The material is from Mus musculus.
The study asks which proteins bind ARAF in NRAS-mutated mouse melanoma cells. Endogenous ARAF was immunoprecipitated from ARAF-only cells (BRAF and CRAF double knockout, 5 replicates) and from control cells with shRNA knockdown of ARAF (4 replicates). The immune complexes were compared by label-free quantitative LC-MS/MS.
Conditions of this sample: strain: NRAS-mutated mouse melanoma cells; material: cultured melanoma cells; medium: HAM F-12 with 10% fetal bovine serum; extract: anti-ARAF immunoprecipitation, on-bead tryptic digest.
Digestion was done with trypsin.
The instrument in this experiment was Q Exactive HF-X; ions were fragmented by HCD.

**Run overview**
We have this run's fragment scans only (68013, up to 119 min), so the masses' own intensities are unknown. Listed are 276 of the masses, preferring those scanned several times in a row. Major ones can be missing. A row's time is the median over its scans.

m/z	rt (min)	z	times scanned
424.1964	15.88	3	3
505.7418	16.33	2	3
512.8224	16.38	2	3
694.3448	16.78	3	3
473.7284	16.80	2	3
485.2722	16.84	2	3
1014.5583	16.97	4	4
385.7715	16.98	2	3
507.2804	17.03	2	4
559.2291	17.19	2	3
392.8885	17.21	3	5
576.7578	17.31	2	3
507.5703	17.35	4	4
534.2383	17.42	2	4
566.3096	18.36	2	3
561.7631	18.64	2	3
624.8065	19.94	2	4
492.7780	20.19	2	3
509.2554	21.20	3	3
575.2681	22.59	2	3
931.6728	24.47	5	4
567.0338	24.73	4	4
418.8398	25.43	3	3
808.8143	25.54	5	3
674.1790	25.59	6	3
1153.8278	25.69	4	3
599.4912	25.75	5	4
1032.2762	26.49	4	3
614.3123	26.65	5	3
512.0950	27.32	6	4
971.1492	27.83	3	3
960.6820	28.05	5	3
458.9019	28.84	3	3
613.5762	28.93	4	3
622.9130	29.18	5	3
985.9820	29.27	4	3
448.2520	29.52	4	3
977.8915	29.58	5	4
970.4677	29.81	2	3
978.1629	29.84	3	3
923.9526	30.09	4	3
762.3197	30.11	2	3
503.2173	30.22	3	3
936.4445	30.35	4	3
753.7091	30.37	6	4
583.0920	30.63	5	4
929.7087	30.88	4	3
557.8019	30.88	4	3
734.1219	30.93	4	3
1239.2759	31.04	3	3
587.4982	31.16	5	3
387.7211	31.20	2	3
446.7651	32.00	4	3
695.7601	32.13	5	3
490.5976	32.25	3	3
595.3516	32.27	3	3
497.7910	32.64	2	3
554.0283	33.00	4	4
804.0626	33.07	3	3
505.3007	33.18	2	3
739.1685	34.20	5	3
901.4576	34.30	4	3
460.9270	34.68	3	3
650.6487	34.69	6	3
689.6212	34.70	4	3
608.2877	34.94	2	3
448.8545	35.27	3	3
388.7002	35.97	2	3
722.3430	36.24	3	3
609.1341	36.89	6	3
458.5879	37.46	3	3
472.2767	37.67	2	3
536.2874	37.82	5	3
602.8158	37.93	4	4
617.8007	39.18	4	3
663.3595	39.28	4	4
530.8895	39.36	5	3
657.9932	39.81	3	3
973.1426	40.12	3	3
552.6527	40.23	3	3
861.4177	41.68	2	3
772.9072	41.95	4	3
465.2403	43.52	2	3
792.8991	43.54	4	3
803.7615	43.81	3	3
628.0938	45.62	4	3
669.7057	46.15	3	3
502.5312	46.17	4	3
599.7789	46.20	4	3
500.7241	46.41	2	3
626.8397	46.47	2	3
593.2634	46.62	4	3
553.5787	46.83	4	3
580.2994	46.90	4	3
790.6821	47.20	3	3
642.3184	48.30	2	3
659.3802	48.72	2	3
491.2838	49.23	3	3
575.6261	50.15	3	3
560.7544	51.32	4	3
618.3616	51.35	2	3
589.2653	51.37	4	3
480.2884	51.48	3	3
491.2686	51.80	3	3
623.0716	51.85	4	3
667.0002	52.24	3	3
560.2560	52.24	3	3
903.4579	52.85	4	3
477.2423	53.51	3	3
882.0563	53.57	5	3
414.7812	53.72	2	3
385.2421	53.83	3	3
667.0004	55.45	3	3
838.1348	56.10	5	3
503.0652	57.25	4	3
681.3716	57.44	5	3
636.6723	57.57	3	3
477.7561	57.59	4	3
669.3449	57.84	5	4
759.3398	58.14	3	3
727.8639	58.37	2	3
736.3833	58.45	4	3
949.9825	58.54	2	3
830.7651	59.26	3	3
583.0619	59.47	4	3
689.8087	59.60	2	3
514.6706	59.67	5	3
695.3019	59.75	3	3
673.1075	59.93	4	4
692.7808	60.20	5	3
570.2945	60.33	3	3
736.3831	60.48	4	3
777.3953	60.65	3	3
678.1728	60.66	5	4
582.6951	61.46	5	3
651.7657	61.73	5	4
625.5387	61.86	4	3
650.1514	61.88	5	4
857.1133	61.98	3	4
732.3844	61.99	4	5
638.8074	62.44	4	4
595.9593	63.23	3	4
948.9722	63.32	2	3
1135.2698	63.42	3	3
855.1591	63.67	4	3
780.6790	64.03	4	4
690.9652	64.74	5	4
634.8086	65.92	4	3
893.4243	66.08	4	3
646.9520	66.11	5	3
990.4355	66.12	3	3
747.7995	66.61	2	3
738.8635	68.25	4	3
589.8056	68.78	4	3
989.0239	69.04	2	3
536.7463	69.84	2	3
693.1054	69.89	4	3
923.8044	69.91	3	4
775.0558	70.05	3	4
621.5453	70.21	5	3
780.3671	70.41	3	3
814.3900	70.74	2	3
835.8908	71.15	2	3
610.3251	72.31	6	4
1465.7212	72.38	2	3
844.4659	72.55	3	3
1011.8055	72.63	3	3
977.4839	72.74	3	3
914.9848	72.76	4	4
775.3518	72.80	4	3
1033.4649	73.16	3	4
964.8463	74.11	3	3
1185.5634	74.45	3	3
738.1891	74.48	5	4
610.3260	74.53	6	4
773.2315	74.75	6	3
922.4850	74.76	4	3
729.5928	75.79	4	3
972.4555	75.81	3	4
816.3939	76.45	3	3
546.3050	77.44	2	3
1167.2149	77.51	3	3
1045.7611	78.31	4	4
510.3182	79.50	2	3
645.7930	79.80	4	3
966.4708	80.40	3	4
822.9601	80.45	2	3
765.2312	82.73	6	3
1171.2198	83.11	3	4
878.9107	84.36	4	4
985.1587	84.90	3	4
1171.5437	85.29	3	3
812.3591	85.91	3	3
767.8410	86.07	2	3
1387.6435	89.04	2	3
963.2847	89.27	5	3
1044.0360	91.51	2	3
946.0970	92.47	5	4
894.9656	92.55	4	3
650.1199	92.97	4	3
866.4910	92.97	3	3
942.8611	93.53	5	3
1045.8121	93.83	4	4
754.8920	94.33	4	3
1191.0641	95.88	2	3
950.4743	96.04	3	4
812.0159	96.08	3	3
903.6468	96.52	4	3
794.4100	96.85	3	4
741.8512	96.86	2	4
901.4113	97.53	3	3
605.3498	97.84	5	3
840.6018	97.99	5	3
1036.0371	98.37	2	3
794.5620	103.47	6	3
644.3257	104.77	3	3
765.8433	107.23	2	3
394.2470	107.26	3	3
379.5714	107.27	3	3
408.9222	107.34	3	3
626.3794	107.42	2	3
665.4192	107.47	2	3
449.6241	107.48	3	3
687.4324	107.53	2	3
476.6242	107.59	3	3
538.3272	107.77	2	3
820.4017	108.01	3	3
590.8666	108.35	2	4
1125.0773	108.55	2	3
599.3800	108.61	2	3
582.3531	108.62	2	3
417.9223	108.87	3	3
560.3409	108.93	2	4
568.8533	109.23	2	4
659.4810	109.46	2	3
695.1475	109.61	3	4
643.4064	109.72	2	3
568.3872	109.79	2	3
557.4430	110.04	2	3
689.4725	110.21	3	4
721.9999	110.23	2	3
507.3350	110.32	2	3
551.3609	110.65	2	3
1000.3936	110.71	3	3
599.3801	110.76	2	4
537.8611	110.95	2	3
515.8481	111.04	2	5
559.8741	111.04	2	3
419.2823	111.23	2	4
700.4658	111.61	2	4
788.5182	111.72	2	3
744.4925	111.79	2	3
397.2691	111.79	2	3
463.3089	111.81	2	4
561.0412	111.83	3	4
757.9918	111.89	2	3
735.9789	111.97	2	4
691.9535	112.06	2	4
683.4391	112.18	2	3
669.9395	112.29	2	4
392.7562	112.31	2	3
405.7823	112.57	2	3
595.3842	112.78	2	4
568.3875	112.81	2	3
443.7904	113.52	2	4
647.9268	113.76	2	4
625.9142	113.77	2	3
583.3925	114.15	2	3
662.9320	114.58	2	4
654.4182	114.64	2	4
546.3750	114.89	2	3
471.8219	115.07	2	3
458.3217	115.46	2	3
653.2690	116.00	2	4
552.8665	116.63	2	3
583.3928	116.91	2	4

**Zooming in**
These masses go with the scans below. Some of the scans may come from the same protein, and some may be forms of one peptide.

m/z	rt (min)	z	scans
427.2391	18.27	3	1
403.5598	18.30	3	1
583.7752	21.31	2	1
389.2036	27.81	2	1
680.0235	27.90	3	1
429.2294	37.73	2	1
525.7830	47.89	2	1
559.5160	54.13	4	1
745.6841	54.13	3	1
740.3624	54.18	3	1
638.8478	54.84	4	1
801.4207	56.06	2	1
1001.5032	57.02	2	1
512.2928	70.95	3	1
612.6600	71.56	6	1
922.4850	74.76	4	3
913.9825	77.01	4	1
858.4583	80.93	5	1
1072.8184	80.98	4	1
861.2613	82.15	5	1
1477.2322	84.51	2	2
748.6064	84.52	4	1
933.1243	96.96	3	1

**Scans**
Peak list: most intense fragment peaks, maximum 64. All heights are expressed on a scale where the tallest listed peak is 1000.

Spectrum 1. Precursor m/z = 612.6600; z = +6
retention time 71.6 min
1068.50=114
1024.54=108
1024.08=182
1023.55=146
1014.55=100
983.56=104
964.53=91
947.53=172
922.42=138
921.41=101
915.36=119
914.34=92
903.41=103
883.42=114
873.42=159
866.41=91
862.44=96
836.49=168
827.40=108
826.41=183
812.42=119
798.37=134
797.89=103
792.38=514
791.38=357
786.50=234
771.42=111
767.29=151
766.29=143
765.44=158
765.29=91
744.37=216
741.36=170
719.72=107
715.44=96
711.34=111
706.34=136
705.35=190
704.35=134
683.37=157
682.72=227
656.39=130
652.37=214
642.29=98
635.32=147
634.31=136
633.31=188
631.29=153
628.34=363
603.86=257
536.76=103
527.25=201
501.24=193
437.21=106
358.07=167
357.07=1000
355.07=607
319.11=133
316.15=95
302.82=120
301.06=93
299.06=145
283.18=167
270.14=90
Peak labels:
- y6, 715.44
- y7, 786.50
- y18^2, 1023.55
- y18^3, 682.72
- y18-H2O^2, 1014.55
- b3-H2O, 270.14
- b11-NH3, 1068.50
- b14-NH3^2, 705.35
Matches: {"SSLATMAHAQSLVEAQPNVDKLVEDHLAVQSLIR": "60%"}
From: 2-oxoglutarate dehydrogenase complex component E1 (Ogdh, Q60597), if the peptide is right

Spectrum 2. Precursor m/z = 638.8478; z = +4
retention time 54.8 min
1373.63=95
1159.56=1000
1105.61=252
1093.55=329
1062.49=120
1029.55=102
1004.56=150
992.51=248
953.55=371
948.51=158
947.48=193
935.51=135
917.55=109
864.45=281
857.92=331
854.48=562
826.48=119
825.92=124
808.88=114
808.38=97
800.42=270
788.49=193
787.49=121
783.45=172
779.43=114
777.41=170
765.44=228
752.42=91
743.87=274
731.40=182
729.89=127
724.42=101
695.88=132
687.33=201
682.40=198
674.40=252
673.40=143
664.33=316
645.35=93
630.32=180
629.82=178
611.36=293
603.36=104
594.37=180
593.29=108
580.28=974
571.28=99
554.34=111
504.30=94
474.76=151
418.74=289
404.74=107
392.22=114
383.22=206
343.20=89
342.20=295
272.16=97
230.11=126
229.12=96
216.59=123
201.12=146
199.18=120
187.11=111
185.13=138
Peak labels:
- y7, 731.40
- y9, 947.48
- y10, 1062.49
- y11, 1159.56
- y11^2, 580.28
- y12^2, 629.82
- y13, 1373.63
- y13^2, 687.33
- y14^2, 743.87
- y15^2, 800.42
- b5, 554.34
- b6, 611.36
- b7, 682.40
- b8, 783.45
- b8^2, 392.22
- b9, 854.48
- b10, 953.55
- y11-H2O^2, 571.28
- b8-H2O, 765.44
- b8-H2O^2, 383.22
- b9-H2O^2, 418.74
- internal LD-CO, 201.12
- internal LD, 229.12
- internal GAT, 230.11
- internal TAV, 272.16
- internal LLD, 342.20
- y12^2 isotope, 630.32
Matches: {"RLVGQGATAVLLDVPDSEGEAQAKK": "99%"}
From: 3-hydroxyacyl-CoA dehydrogenase type-2 (Hsd17b10, A2AFQ2)
Likely interfering peptide: AITGASLADIM(+15.99)AK (2+), giving b2 185.13, y5 593.29, y6 664.33, y7 777.41, y8 864.45, y10 992.51, y11 1093.55

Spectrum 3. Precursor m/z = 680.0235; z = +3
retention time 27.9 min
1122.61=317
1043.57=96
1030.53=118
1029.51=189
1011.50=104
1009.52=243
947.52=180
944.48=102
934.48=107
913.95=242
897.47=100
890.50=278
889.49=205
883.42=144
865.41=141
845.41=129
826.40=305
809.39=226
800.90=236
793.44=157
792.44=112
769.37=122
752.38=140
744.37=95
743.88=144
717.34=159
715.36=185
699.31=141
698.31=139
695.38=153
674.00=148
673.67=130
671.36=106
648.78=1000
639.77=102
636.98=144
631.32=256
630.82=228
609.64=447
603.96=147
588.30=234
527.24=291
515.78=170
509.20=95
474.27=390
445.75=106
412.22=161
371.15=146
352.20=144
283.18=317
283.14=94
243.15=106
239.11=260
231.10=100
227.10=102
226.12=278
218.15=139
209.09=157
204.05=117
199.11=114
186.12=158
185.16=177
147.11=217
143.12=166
Peak labels:
- y1, 147.11
- y6, 588.30
- y7, 717.34
- y10, 1043.57
- y18^2, 934.48
- y2-H2O, 186.12
- b6-H2O^2, 283.14
- a2, 143.12
Matches: {"AVSTSHQNGLVVKEPSAEGK": "90%"}
From: Crystallin beta-gamma domain containing 1 (Crybg1, A0A0G2JG52)

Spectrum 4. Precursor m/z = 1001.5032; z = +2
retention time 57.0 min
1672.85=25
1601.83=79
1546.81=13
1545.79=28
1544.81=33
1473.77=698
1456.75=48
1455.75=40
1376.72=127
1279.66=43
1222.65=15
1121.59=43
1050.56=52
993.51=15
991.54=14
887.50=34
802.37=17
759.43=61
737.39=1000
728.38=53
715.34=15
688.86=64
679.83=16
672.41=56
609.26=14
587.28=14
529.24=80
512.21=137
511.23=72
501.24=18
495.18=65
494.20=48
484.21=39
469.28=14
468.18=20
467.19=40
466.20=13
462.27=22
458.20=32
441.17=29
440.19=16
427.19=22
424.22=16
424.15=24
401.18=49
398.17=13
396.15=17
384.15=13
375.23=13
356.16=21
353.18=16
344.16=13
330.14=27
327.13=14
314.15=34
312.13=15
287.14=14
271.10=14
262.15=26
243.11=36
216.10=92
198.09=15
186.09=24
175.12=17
Peak labels:
- y1, 175.12
- y2, 262.15
- y3, 375.23
- y4, 462.27
- y6, 672.41
- y7, 759.43
- y8, 887.50
- y9, 1050.56
- y10, 1121.59
- y11, 1222.65
- y12, 1279.66
- y13, 1376.72
- y13^2, 688.86
- y14, 1473.77
- y14^2, 737.39
- y15, 1544.81
- y16, 1601.83
- b2, 216.10
- b3, 330.14
- b4, 401.18
- b5, 458.20
- b6, 529.24
- y14-H2O, 1455.75
- y14-NH3, 1456.75
- y14-H2O^2, 728.38
- b2-H2O, 198.09
- b3-H2O, 312.13
- b4-NH3, 384.15
- b5-H2O, 440.19
- b5-NH3, 441.17
- b6-H2O, 511.23
- b6-NH3, 512.21
- b7-NH3, 609.26
- a6, 501.24
- internal NA, 186.09
- internal NAG, 243.11
- internal TNA, 287.14
- internal NAGA, 314.15
- internal TNAG, 344.16
- internal PPGT, 353.18
- internal PPGTA, 424.22
- internal PPGTAY, 587.28
Matches: {"NTNAGAPPGTAYQSPLSLSR": "99%"}
From: 2-oxoglutarate dehydrogenase complex component E1 (Ogdh, Q60597)

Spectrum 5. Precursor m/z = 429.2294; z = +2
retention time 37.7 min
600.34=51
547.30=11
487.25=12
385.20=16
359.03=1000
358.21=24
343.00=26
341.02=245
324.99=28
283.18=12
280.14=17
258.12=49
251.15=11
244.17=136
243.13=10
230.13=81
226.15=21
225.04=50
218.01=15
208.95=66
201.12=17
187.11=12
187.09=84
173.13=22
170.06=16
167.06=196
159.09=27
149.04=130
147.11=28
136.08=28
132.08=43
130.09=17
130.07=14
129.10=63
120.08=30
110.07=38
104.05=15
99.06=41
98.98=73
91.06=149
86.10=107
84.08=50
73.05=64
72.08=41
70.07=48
Peak labels:
- y1, 147.11
- y2, 244.17
- y3, 358.21
- y4, 487.25
- y5, 600.34
- b2, 258.12
- y1-H2O, 129.10
- y1-NH3, 130.09
- y2-H2O, 226.15
- y6-NH3^2, 385.20
- a2, 230.13
- P immonium, 70.07
- K-NH3 immonium, 84.08
- L/I immonium, 86.10
- W immonium, 159.09
Matches: {"AWLENPK": "85%"}
From: 2-oxoglutarate dehydrogenase complex component E1 (Ogdh, Q60597)

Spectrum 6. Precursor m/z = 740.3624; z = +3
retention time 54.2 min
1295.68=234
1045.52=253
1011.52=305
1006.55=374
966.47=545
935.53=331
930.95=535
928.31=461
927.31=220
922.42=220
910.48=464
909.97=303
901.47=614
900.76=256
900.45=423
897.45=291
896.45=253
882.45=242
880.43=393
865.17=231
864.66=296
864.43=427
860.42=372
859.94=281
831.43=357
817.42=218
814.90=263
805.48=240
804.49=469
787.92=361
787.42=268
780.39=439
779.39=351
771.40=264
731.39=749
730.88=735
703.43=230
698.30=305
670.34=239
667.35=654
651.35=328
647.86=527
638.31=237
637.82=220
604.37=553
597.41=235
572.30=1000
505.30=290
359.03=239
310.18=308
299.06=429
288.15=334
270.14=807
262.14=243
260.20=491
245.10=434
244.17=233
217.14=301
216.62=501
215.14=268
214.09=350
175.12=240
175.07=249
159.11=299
Peak labels:
- y2, 262.14
- y5, 572.30
- y7, 771.40
- y8, 922.42
- y14^2, 779.39
- y15^2, 814.90
- y16^2, 880.43
- y17^2, 930.95
- y18^2, 966.47
- b2, 175.07
- b3, 288.15
- b3-H2O, 270.14
Matches: {"SSLATMAHAQSLVEAQPNVDK and a sodium ion in place of a proton (+21.982 Da), position not fixed by the fragments": "90%"}
From: 2-oxoglutarate dehydrogenase complex component E1 (Ogdh, Q60597)

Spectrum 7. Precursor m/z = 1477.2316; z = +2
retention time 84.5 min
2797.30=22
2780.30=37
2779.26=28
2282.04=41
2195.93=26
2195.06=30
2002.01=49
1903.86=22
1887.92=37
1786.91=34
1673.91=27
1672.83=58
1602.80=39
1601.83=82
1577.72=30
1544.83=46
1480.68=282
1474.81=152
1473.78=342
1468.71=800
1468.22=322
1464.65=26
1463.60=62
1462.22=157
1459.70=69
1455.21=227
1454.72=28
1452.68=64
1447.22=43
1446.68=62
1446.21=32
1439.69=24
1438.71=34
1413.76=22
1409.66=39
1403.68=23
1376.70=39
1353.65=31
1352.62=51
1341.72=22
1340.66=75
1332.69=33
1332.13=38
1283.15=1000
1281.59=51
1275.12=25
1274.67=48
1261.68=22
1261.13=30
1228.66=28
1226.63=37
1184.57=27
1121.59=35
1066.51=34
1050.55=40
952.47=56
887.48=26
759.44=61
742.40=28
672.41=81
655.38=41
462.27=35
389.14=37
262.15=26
Compared with scan 4, this peptide measures about 951.46 Da heavier. Recurring here: scan 4's y7, y8, y9, y10, y13, y14, y15 and y16. Moved by the same mass: scan 4's b3 to 1281.59 (b10 here), b4 to 1352.62 (b11 here), b5 to 1409.66 (b12 here), b6 to 1480.68 (b13 here).
Peak labels:
- y2, 262.15
- y4, 462.27
- y6, 672.41
- y7, 759.44
- y8, 887.48
- y9, 1050.55
- y10, 1121.59
- y13, 1376.70
- y14, 1473.78
- y15, 1544.83
- y16, 1601.83
- y18, 1786.91
- y19, 1887.92
- y20, 2002.01
- y23^2, 1226.63
- y24^2, 1283.15
- y25^2, 1340.66
- b3, 389.14
- b7, 952.47
- b8, 1066.51
- b10, 1281.59
- b11, 1352.62
- b12, 1409.66
- b13, 1480.68
- b14, 1577.72
- b20, 2195.06
- b21, 2282.04
- y6-NH3, 655.38
- y7-NH3, 742.40
- y12-H2O, 1261.68
- y24-NH3^2, 1274.67
- parent-H2O^2, 1468.22
- parent-NH3^2, 1468.71
Matches: {"SWDIFFRNTNAGAPPGTAYQSPLSLSR": "99%"}
From: 2-oxoglutarate dehydrogenase complex component E1 (Ogdh, Q60597)

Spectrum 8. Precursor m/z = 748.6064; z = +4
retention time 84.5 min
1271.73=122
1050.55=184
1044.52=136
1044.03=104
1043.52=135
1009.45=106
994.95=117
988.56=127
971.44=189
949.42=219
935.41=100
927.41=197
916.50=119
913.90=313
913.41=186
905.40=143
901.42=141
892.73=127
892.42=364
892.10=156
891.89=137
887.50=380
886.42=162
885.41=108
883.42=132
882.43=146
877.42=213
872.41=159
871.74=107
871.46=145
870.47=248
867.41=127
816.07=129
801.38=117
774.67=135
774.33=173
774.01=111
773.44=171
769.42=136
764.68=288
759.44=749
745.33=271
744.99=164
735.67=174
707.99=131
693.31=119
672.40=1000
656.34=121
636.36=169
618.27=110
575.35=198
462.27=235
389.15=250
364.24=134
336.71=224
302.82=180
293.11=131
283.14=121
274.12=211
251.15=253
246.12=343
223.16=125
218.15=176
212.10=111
Peak labels:
- y4, 462.27
- y5, 575.35
- y6, 672.40
- y6^2, 336.71
- y7, 759.44
- y8, 887.50
- y9, 1050.55
- b2, 274.12
- b18^2, 971.44
- y8-NH3, 870.47
- b17-NH3^2, 927.41
- a2, 246.12
Matches: {"SWDIFFRNTNAGAPPGTAYQSPLSLSR and a calcium ion in place of two protons (+37.947 Da), position not fixed by the fragments": "40%"}
From: 2-oxoglutarate dehydrogenase complex component E1 (Ogdh, Q60597), if the peptide is right

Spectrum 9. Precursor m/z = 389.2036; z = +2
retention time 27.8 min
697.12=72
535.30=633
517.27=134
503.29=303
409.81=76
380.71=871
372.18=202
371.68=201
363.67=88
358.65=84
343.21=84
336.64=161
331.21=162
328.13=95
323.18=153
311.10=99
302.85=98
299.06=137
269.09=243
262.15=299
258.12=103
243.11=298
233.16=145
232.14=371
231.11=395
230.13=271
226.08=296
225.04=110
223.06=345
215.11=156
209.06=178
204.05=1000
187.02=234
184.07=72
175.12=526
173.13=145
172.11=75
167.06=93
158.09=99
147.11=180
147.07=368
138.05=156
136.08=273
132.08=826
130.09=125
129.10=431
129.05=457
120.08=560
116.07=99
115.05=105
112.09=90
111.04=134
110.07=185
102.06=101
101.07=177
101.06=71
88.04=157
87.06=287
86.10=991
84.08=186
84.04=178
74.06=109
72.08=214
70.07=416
Peak labels:
- y1, 175.12
- y2, 232.14
- y3, 331.21
- y5, 535.30
- b2, 243.11
- y1-NH3, 158.09
- b2-NH3, 226.08
- a1, 87.06
- a2, 215.11
- V immonium, 72.08
- Q-NH3 immonium, 84.04
- Q immonium, 101.07
- R-NH3 immonium, 112.09
- F immonium, 120.08
Matches: {"NQFGVGR": "95%"}
From: Crystallin beta-gamma domain containing 1 (Crybg1, A0A0G2JG52)

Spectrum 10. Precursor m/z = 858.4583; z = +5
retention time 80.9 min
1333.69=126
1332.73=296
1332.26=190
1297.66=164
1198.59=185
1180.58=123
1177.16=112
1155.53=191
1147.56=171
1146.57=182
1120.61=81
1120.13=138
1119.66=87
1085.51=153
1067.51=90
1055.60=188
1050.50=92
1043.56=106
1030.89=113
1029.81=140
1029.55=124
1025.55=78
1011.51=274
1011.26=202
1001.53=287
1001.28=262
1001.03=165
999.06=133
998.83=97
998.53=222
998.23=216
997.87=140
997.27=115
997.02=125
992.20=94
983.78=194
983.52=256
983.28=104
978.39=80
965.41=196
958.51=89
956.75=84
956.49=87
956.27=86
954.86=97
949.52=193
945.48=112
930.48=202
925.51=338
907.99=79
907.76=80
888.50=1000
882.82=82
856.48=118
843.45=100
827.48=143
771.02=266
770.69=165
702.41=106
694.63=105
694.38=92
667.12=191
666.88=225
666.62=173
Peak labels:
- y12^2, 702.41
- y14^2, 827.48
- y16^2, 949.52
- y17^2, 999.06
- y18^2, 1055.60
- y19^2, 1119.66
- y20^2, 1177.16
- y23^2, 1332.26
- y23^3, 888.50
- y25^3, 954.86
- y26^3, 997.87
- y27^3, 1030.89
- b11, 1085.51
- b12, 1198.59
- b13, 1297.66
- b22^2, 1146.57
- b11-H2O, 1067.51
- b12-H2O, 1180.58
Matches: {"SSLATMAHAQSLVEAQPNVDKLVEDHLAVQSLIRAYQVR": "90%"}
From: a variant or close relative of 2-oxoglutarate dehydrogenase complex component E1 (Ogdh, Q60597)

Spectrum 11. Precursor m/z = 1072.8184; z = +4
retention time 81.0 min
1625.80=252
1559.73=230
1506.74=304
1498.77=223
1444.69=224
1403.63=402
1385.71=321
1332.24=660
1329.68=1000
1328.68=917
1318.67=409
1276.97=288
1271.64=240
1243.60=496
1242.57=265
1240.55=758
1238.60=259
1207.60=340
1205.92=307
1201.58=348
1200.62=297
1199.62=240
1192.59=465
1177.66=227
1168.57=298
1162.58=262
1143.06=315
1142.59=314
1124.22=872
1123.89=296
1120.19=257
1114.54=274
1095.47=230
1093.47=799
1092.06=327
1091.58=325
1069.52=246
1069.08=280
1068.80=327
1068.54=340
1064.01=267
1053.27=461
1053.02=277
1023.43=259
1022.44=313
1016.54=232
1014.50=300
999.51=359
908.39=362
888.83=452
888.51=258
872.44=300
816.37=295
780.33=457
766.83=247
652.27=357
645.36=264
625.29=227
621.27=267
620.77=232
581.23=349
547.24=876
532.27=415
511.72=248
Peak labels:
- y23^2, 1332.24
- y23^3, 888.51
- b16, 1625.80
- parent-NH3^4, 1068.54
- parent-NH3^4 isotope, 1068.80
Matches: {"SSLATMAHAQSLVEAQPNVDKLVEDHLAVQSLIRAYQVR": "60%"}
From: a variant or close relative of 2-oxoglutarate dehydrogenase complex component E1 (Ogdh, Q60597), if the peptide is right

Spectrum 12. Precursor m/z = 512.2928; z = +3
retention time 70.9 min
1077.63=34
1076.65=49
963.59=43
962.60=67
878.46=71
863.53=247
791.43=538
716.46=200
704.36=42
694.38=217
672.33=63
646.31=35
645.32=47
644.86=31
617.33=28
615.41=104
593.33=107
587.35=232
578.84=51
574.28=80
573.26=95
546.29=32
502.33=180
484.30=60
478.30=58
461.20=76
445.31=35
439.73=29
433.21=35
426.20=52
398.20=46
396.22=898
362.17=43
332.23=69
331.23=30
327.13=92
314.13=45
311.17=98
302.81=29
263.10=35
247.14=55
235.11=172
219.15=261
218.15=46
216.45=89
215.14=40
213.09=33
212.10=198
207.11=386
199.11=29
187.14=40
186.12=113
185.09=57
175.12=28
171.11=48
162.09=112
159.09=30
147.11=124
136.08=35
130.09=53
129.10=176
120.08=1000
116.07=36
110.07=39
Peak labels:
- y1, 147.11
- y3, 332.23
- y4, 445.31
- y5, 502.33
- y6, 615.41
- y7, 716.46
- y8, 863.53
- y9, 962.60
- y10, 1076.65
- y11^2, 587.35
- y12^2, 644.86
- b2, 247.14
- b3, 362.17
- b5, 573.26
- b6, 672.33
- y1-H2O, 129.10
- y1-NH3, 130.09
- y11-NH3^2, 578.84
- a2, 219.15
- internal PNV, 311.17
- internal DPN, 327.13
- internal DPNV, 426.20
- F immonium, 120.08
Matches: {"VFDPNVFTIGLGKK": "99%"}
From: Crystallin beta-gamma domain containing 1 (Crybg1, A0A0G2JG52)
Likely interfering peptide: FSPTDFLAK (2+), giving y2 218.15, b2 235.11, y3 331.23, b4 433.21, y4 478.30, y5 593.33, y6 694.38, y7 791.43, y8 878.46

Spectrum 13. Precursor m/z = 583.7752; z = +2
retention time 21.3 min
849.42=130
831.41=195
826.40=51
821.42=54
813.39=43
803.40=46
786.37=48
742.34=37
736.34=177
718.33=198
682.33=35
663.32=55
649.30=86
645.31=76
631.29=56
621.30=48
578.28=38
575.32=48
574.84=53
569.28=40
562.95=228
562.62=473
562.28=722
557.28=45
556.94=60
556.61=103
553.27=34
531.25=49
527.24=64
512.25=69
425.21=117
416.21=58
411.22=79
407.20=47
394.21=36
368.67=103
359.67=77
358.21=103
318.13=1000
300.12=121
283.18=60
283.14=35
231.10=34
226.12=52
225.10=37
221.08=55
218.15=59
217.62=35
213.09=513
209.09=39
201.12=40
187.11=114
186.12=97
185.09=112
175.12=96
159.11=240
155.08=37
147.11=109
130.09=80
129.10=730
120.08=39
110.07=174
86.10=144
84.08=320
Peak labels:
- y2, 221.08
- y3, 318.13
- b2, 187.11
- b4, 425.21
- b5, 512.25
- b6, 649.30
- b7, 736.34
- b7^2, 368.67
- b8, 849.42
- b10^2, 531.25
- y3-H2O, 300.12
- b4-H2O, 407.20
- b6-H2O, 631.29
- b7-H2O, 718.33
- b7-H2O^2, 359.67
- b8-H2O, 831.41
- b8-H2O^2, 416.21
- a2, 159.11
- a8, 821.42
- L/I immonium, 86.10
- H immonium, 110.07
Matches: {"SVTHSHSLPDS": "99%"}
From: Mediator of RNA polymerase II transcription subunit 21 (Med21, Q9CQ39)

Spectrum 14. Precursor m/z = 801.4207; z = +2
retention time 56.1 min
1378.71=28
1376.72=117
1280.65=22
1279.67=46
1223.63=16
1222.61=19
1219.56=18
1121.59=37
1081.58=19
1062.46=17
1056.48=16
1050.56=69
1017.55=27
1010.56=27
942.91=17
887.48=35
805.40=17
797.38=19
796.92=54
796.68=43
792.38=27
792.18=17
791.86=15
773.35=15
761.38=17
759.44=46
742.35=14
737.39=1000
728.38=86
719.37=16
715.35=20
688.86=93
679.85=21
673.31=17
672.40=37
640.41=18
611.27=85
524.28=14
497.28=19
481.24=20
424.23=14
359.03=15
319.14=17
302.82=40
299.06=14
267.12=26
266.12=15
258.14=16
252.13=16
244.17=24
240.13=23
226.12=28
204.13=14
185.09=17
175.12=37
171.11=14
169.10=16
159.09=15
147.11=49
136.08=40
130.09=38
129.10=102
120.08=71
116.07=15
Compared with scan 4, this peptide measures about 400.16 Da lighter. Recurring here: that scan's y7, y8, y9, y10, y12, y13, y13^2 and y14^2.
Peak labels:
- y1, 175.12
- y6, 672.40
- y7, 759.44
- y8, 887.48
- y9, 1050.56
- y10, 1121.59
- y12, 1279.67
- y13, 1376.72
- y13^2, 688.86
- y14^2, 737.39
- b3, 226.12
- b6, 481.24
- y13-H2O^2, 679.85
- y14-H2O^2, 728.38
- internal AP, 169.10
- internal SP, 185.09
- internal PPG, 252.13
- Y immonium, 136.08
Matches: {"GAPPGTAYQSPLSLSR": "99%"}
From: 2-oxoglutarate dehydrogenase complex component E1 (Ogdh, Q60597)

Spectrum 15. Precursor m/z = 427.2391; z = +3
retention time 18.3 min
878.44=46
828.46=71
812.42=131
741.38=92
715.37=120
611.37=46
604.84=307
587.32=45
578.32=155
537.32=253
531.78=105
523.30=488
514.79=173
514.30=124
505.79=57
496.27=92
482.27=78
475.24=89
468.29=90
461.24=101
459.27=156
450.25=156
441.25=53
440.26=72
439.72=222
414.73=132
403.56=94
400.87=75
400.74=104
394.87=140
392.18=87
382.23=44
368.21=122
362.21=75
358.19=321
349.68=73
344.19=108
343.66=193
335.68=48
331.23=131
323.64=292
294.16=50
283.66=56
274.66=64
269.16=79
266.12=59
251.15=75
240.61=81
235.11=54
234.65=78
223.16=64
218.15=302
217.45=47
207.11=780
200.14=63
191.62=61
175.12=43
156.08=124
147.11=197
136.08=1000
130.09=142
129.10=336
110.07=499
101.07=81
Peak labels:
- y1, 147.11
- y2, 218.15
- y3, 331.23
- y4, 468.29
- y4^2, 234.65
- y8^2, 459.27
- y9^2, 523.30
- y10^2, 604.84
- y10^3, 403.56
- b2, 235.11
- b7, 812.42
- b8^2, 475.24
- b9^2, 531.78
- y1-H2O, 129.10
- y1-NH3, 130.09
- y2-H2O, 200.14
- y9-NH3^2, 514.79
- a2, 207.11
- internal HI-CO, 223.16
- internal HI, 251.15
- internal VRGH, 450.25
- Q immonium, 101.07
- H immonium, 110.07
- Y immonium, 136.08
Matches: {"AYQVRGHHIAK": "99%"}
From: a variant or close relative of 2-oxoglutarate dehydrogenase complex component E1 (Ogdh, Q60597)

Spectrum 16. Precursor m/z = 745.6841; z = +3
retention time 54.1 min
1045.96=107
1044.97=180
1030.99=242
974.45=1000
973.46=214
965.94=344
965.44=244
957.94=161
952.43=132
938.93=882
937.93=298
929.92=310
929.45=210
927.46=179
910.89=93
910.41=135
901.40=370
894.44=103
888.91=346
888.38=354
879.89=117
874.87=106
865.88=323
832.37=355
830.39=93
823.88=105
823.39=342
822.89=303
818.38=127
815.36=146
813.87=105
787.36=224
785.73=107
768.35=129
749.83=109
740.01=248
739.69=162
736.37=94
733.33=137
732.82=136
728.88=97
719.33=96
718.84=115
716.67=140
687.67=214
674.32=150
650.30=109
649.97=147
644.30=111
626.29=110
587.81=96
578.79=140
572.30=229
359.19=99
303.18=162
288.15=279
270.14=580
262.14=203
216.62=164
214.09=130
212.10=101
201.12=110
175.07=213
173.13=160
Against scan 6, this peptide measures about 15.97 Da heavier. Recurring here: scan 6's b2, b3, y2 and y5. Shifted by that mass, divided by the ion's charge: scan 6's y14^2 to 787.36, y15^2 to 822.89, y17^2 to 938.93, y18^2 to 974.45.
Peak labels:
- y2, 262.14
- y5, 572.30
- y13^2, 718.84
- y14^2, 787.36
- y15^2, 822.89
- y17^2, 938.93
- y18^2, 974.45
- y18^3, 649.97
- y19^2, 1030.99
- y19^3, 687.67
- y20^3, 716.67
- b2, 175.07
- b3, 288.15
- b4, 359.19
- b14^2, 732.82
- b15^2, 768.35
- b16^2, 832.37
- b18^2, 937.93
- b20^2, 1044.97
- y12-H2O^2, 674.32
- y15-H2O^2, 813.87
- y16-NH3^2, 879.89
- y17-H2O^2, 929.92
- y18-H2O^2, 965.44
- y18-NH3^2, 965.94
- b3-H2O, 270.14
- b7-H2O, 644.30
- parent-H2O^3, 739.69
- parent-NH3^3, 740.01
- internal SL-CO, 173.13
- internal SL, 201.12
- internal PN, 212.10
- b14^2 isotope, 733.33
- y15^2 isotope, 823.39
Matches: {"SSLATMAHAQSLVEAQPNVDK, carrying a calcium ion in place of two protons (+37.947 Da) at an undetermined site": "90%"}
From: 2-oxoglutarate dehydrogenase complex component E1 (Ogdh, Q60597)

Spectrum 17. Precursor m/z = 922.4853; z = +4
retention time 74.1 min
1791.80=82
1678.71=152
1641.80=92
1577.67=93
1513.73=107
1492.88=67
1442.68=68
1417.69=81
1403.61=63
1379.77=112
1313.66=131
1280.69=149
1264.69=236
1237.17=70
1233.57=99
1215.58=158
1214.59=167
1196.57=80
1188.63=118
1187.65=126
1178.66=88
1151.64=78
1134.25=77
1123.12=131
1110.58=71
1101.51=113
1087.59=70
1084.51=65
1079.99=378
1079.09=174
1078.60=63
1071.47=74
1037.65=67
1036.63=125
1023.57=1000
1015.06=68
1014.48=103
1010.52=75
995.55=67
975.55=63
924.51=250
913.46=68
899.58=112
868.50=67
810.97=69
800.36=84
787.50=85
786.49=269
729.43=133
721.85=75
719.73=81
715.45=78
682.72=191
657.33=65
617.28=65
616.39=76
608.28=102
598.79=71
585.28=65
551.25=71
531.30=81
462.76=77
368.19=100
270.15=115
Peak labels:
- y5, 616.39
- y6, 715.45
- y7, 786.49
- y8, 899.58
- y9, 1036.63
- y10, 1151.64
- y11, 1280.69
- y12, 1379.77
- y13, 1492.88
- y14^2, 810.97
- y15^2, 868.50
- y18^2, 1023.57
- y18^3, 682.72
- y19^2, 1087.59
- y20^2, 1123.12
- y21^2, 1187.65
- y22^2, 1237.17
- b10, 1014.48
- b11, 1101.51
- b11^2, 551.25
- b12, 1214.59
- b13, 1313.66
- b13^2, 657.33
- b14, 1442.68
- b14^2, 721.85
- b15, 1513.73
- b16, 1641.80
- y18-NH3^2, 1015.06
- y19-H2O^2, 1078.60
- y19-NH3^2, 1079.09
- b3-H2O, 270.15
- b12-H2O, 1196.57
- b12-H2O^2, 598.79
Matches: {"SSLATM(+15.99)AHAQSLVEAQPNVDKLVEDHLAVQSLIR": "99%"}
From: 2-oxoglutarate dehydrogenase complex component E1 (Ogdh, Q60597)

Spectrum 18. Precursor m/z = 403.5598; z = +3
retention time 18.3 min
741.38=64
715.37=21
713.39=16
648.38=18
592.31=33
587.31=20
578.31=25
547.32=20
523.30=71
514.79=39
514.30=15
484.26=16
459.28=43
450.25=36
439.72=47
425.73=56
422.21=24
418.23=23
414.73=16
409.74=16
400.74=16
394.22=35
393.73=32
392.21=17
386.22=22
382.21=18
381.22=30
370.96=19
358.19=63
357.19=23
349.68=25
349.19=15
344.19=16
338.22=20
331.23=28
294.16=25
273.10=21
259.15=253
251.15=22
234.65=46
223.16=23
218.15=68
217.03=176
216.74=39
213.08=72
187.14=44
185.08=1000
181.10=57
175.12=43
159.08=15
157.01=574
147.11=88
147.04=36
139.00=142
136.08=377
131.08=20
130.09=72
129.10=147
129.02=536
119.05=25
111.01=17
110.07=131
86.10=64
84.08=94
Compared with scan 15, the neutral mass is about 71.04 Da lighter. The peaks in common include that scan's y1, y2, y3, y4^2, y8^2 and y9^2. Moved by the same mass, divided by the ion's charge: scan 15's b7 to 741.38 (b6 here), b8^2 to 439.72 (b7^2 here).
Peak labels:
- y1, 147.11
- y2, 218.15
- y3, 331.23
- y4^2, 234.65
- y7^2, 409.74
- y8^2, 459.28
- y9^2, 523.30
- b6, 741.38
- b7^2, 439.72
- y1-H2O, 129.10
- y1-NH3, 130.09
- y9-NH3^2, 514.79
- a6, 713.39
- internal VRGH, 450.25
- K-NH3 immonium, 84.08
- L/I immonium, 86.10
- H immonium, 110.07
- Y immonium, 136.08
Matches: {"YQVRGHHIAK": "95%"}
From: a variant or close relative of 2-oxoglutarate dehydrogenase complex component E1 (Ogdh, Q60597)

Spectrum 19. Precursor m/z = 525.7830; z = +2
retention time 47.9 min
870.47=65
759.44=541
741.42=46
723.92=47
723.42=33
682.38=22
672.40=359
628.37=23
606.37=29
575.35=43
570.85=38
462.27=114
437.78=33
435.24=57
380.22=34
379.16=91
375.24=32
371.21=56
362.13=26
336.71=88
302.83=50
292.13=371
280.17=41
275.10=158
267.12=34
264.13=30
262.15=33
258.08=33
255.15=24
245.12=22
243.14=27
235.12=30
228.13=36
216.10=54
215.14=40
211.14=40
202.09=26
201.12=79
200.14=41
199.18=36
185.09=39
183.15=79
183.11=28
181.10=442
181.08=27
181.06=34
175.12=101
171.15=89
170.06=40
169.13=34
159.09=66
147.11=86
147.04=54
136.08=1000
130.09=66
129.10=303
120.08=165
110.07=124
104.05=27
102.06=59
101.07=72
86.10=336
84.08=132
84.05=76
Against scan 14, the neutral mass is about 551.28 Da lighter. Recurring here: scan 14's y1, y6 and y7.
Peak labels:
- y1, 175.12
- y2, 262.15
- y3, 375.24
- y4, 462.27
- y5, 575.35
- y6, 672.40
- y6^2, 336.71
- y7, 759.44
- y7^2, 380.22
- b2, 292.13
- b3, 379.16
- y2-NH3, 245.12
- y7-H2O, 741.42
- y7-H2O^2, 371.21
- y8-NH3, 870.47
- y8-H2O^2, 435.24
- b2-NH3, 275.10
- b3-NH3, 362.13
- a2, 264.13
- internal LS-H2O, 183.11
- internal PL-CO, 183.15
- internal SP, 185.09
- internal LS, 201.12
- internal PL, 211.14
- internal QS, 216.10
- Q-NH3 immonium, 84.05
- L/I immonium, 86.10
- Q immonium, 101.07
- Y immonium, 136.08
Matches: {"YQSPLSLSR": "99%"}
From: 2-oxoglutarate dehydrogenase complex component E1 (Ogdh, Q60597)

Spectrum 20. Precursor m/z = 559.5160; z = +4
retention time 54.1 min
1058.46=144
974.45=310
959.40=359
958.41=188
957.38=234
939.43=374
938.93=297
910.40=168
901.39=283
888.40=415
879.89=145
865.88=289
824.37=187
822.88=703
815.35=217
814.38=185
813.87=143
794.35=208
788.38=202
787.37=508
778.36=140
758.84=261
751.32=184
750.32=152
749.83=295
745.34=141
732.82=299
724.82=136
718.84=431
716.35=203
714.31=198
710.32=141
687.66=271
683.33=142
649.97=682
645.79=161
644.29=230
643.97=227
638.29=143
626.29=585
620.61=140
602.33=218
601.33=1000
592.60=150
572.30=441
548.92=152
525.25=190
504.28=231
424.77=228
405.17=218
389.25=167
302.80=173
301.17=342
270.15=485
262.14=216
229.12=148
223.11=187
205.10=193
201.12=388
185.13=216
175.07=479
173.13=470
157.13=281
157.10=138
The same neutral mass as scan 16, at another charge and at about the same time. Recurring here: that scan's y5, y13^2, y14^2, y15^2, y17^2, y18^2, y18^3 and y19^3.
Peak labels:
- y2, 262.14
- y5, 572.30
- y12^2, 683.33
- y13^2, 718.84
- y14^2, 787.37
- y14^3, 525.25
- y15^2, 822.88
- y15^3, 548.92
- y16^2, 888.40
- y16^3, 592.60
- y17^2, 938.93
- y17^3, 626.29
- y18^2, 974.45
- y18^3, 649.97
- y19^3, 687.66
- b2, 175.07
- b14^2, 732.82
- y13-NH3^2, 710.32
- y14-H2O^2, 778.36
- y15-H2O^2, 813.87
- y15-NH3^2, 814.38
- y16-NH3^2, 879.89
- b3-H2O, 270.15
- internal LA-CO, 157.13
- internal SL-CO, 173.13
- internal LA, 185.13
- internal SL, 201.12
- y17^2 isotope, 939.43
Matches: {"SSLATMAHAQSLVEAQPNVDK with a calcium ion in place of two protons (+37.947 Da); the site is not settled": "90%"}
From: 2-oxoglutarate dehydrogenase complex component E1 (Ogdh, Q60597)

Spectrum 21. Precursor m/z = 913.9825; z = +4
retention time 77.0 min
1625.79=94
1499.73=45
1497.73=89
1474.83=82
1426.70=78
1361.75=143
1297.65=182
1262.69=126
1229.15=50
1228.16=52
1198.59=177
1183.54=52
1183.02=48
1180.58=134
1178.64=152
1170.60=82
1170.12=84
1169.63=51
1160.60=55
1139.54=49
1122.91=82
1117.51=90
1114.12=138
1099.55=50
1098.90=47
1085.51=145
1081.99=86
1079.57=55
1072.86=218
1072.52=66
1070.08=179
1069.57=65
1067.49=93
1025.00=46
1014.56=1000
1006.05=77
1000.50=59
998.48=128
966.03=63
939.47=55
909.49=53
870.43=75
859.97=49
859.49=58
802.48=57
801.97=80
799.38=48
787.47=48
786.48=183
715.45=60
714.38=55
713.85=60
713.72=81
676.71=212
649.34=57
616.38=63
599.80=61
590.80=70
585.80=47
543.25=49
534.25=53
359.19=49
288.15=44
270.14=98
Against scan 17, the neutral mass is about 34.01 Da lighter. Shared peaks include scan 17's y5, y6 and y7.
Peak labels:
- y5, 616.38
- y6, 715.45
- y7, 786.48
- y11, 1262.69
- y12, 1361.75
- y13, 1474.83
- y14^2, 801.97
- y15^2, 859.49
- y17^2, 966.03
- y18^2, 1014.56
- y18^3, 676.71
- y20^2, 1114.12
- y21^2, 1178.64
- y22^2, 1228.16
- y30^3, 1098.90
- b3, 288.15
- b4, 359.19
- b8, 799.38
- b9, 870.43
- b10, 998.48
- b11, 1085.51
- b11^2, 543.25
- b12, 1198.59
- b12^2, 599.80
- b13, 1297.65
- b13^2, 649.34
- b14, 1426.70
- b14^2, 713.85
- b15, 1497.73
- b16, 1625.79
- y18-NH3^2, 1006.05
- y19-H2O^2, 1069.57
- y19-NH3^2, 1070.08
- y21-H2O^2, 1169.63
- y21-NH3^2, 1170.12
- b3-H2O, 270.14
- b11-H2O, 1067.49
- b11-H2O^2, 534.25
- b12-H2O, 1180.58
- b12-H2O^2, 590.80
- a12, 1170.60
- parent-H2O^4, 909.49
Matches: {"SSLATMAHAQSLVEAQPNVDKLVED(-18.01)HLAVQSLIR": "65%", "SSLATMAHAQSLVEAQPNVDKLVE(-18.01)DHLAVQSLIR": "25%"}
The peaks do not settle the modification site.
From: 2-oxoglutarate dehydrogenase complex component E1 (Ogdh, Q60597)

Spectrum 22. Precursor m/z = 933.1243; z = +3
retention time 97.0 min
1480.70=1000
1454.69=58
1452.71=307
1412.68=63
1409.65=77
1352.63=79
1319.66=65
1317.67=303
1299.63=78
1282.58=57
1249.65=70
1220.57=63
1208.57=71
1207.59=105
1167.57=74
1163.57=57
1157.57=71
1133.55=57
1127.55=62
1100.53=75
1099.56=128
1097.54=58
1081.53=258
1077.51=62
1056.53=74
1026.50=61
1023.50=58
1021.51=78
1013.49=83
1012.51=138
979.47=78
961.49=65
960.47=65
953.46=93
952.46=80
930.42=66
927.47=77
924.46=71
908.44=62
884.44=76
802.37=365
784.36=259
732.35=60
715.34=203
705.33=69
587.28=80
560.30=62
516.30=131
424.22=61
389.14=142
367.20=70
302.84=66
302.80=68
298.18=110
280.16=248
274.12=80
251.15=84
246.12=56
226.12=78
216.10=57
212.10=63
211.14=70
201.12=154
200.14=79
Compared with scan 7, the neutral mass is about 156.10 Da lighter. Recurring here: scan 7's b3, b7, b11, b12 and b13. Shifted by that mass: scan 7's y6 to 516.30 (y5 here), y14 to 1317.67 (y13 here).
Peak labels:
- y5, 516.30
- y13, 1317.67
- b2, 274.12
- b3, 389.14
- b7, 952.46
- b9, 1167.57
- b11, 1352.63
- b12, 1409.65
- b12^2, 705.33
- b13, 1480.70
- y2-H2O, 201.12
- a2, 246.12
- a13, 1452.71
- parent-NH3^3, 927.47
- internal GAP, 226.12
- internal SPL-H2O, 280.16
- internal SPL, 298.18
- internal PPGTA, 424.22
- internal PPGTAY, 587.28
- b7 isotope, 953.46
Matches: {"SWDIFFRNTNAGAPPGTAYQSPLSLS": "90%"}
From: 2-oxoglutarate dehydrogenase complex component E1 (Ogdh, Q60597)

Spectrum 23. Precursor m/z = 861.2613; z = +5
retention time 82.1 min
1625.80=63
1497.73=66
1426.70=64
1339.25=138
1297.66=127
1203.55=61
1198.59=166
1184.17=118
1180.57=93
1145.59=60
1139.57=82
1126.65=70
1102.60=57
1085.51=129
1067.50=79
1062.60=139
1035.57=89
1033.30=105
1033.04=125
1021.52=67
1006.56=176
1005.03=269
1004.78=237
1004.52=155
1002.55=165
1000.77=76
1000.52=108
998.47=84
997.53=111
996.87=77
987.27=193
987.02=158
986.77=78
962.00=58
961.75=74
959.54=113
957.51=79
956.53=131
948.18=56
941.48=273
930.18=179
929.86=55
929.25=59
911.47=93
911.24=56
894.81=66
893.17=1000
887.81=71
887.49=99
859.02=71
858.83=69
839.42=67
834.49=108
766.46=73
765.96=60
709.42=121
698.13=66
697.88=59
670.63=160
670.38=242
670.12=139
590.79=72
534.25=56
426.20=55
Peak labels:
- y12^2, 709.42
- y13^2, 765.96
- y14^2, 834.49
- y16^2, 956.53
- y18^2, 1062.60
- y19^2, 1126.65
- y20^2, 1184.17
- y23^2, 1339.25
- y23^3, 893.17
- y25^3, 959.54
- y26^3, 1002.55
- y27^3, 1035.57
- b10, 998.47
- b11, 1085.51
- b12, 1198.59
- b13, 1297.66
- b14, 1426.70
- b15, 1497.73
- b16, 1625.80
- b11-H2O, 1067.50
- b11-H2O^2, 534.25
- b12-H2O, 1180.57
- b12-H2O^2, 590.79
- internal EAQP, 426.20
- y13^2 isotope, 766.46
Matches: {"SSLATMAHAQSLVEAQPNVDKLVEDHLAVQSLIRAYQIR": "90%"}
From: 2-oxoglutarate dehydrogenase complex component E1 (Ogdh, Q60597)

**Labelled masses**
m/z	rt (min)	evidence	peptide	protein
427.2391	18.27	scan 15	AYQVRGHHIAK	a variant or close relative of Ogdh
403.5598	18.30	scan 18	YQVRGHHIAK	a variant or close relative of Ogdh
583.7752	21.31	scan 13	SVTHSHSLPDS	Med21
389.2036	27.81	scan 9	NQFGVGR	Crybg1
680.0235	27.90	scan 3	AVSTSHQNGLVVKEPSAEGK	Crybg1
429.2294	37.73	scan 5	AWLENPK	Ogdh
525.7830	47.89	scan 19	YQSPLSLSR	Ogdh
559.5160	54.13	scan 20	SSLATMAHAQSLVEAQPNVDK + a calcium ion in place of two protons (+37.947 Da) (site open)	Ogdh
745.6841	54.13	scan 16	SSLATMAHAQSLVEAQPNVDK, carrying a calcium ion in place of two protons (+37.947 Da) at an undetermined site	Ogdh
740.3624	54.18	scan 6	SSLATMAHAQSLVEAQPNVDK with a sodium ion in place of a proton (+21.982 Da) (unlocalised)	Ogdh
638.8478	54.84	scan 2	RLVGQGATAVLLDVPDSEGEAQAKK	Hsd17b10
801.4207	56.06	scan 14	GAPPGTAYQSPLSLSR	Ogdh
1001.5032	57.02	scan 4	NTNAGAPPGTAYQSPLSLSR	Ogdh
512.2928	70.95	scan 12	VFDPNVFTIGLGKK	Crybg1
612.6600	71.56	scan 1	SSLATMAHAQSLVEAQPNVDKLVEDHLAVQSLIR (uncertain)	Ogdh, if the peptide is right
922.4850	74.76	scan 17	SSLATM(+15.99)AHAQSLVEAQPNVDKLVEDHLAVQSLIR	Ogdh
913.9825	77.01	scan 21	SSLATMAHAQSLVEAQPNVDKLVED(-18.01)HLAVQSLIR (site uncertain)	Ogdh
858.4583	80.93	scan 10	SSLATMAHAQSLVEAQPNVDKLVEDHLAVQSLIRAYQVR	a variant or close relative of Ogdh
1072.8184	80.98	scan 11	SSLATMAHAQSLVEAQPNVDKLVEDHLAVQSLIRAYQVR (uncertain)	a variant or close relative of Ogdh, if the peptide is right
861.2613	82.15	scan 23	SSLATMAHAQSLVEAQPNVDKLVEDHLAVQSLIRAYQIR	Ogdh
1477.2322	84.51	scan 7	SWDIFFRNTNAGAPPGTAYQSPLSLSR	Ogdh
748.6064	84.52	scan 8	SWDIFFRNTNAGAPPGTAYQSPLSLSR with a calcium ion in place of two protons (+37.947 Da) (unlocalised) (only a guess)	Ogdh, if the peptide is right
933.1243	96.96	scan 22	SWDIFFRNTNAGAPPGTAYQSPLSLS	Ogdh

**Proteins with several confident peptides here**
- Scans 3, 9 and 12: 3 peptides of Crystallin beta-gamma domain containing 1 (Crybg1, A0A0G2JG52). These scans cover residues 573-579, 680-699 and 1097-1110 of its 2065 residues.
- Scans 4, 5, 6, 7, 10, 14, 15, 16, 17, 18, 19, 20, 21, 22 and 23: 12 peptides of 2-oxoglutarate dehydrogenase complex component E1 (Ogdh, Q60597) or of its close relatives. Scans 1, 8 and 11 may belong here too.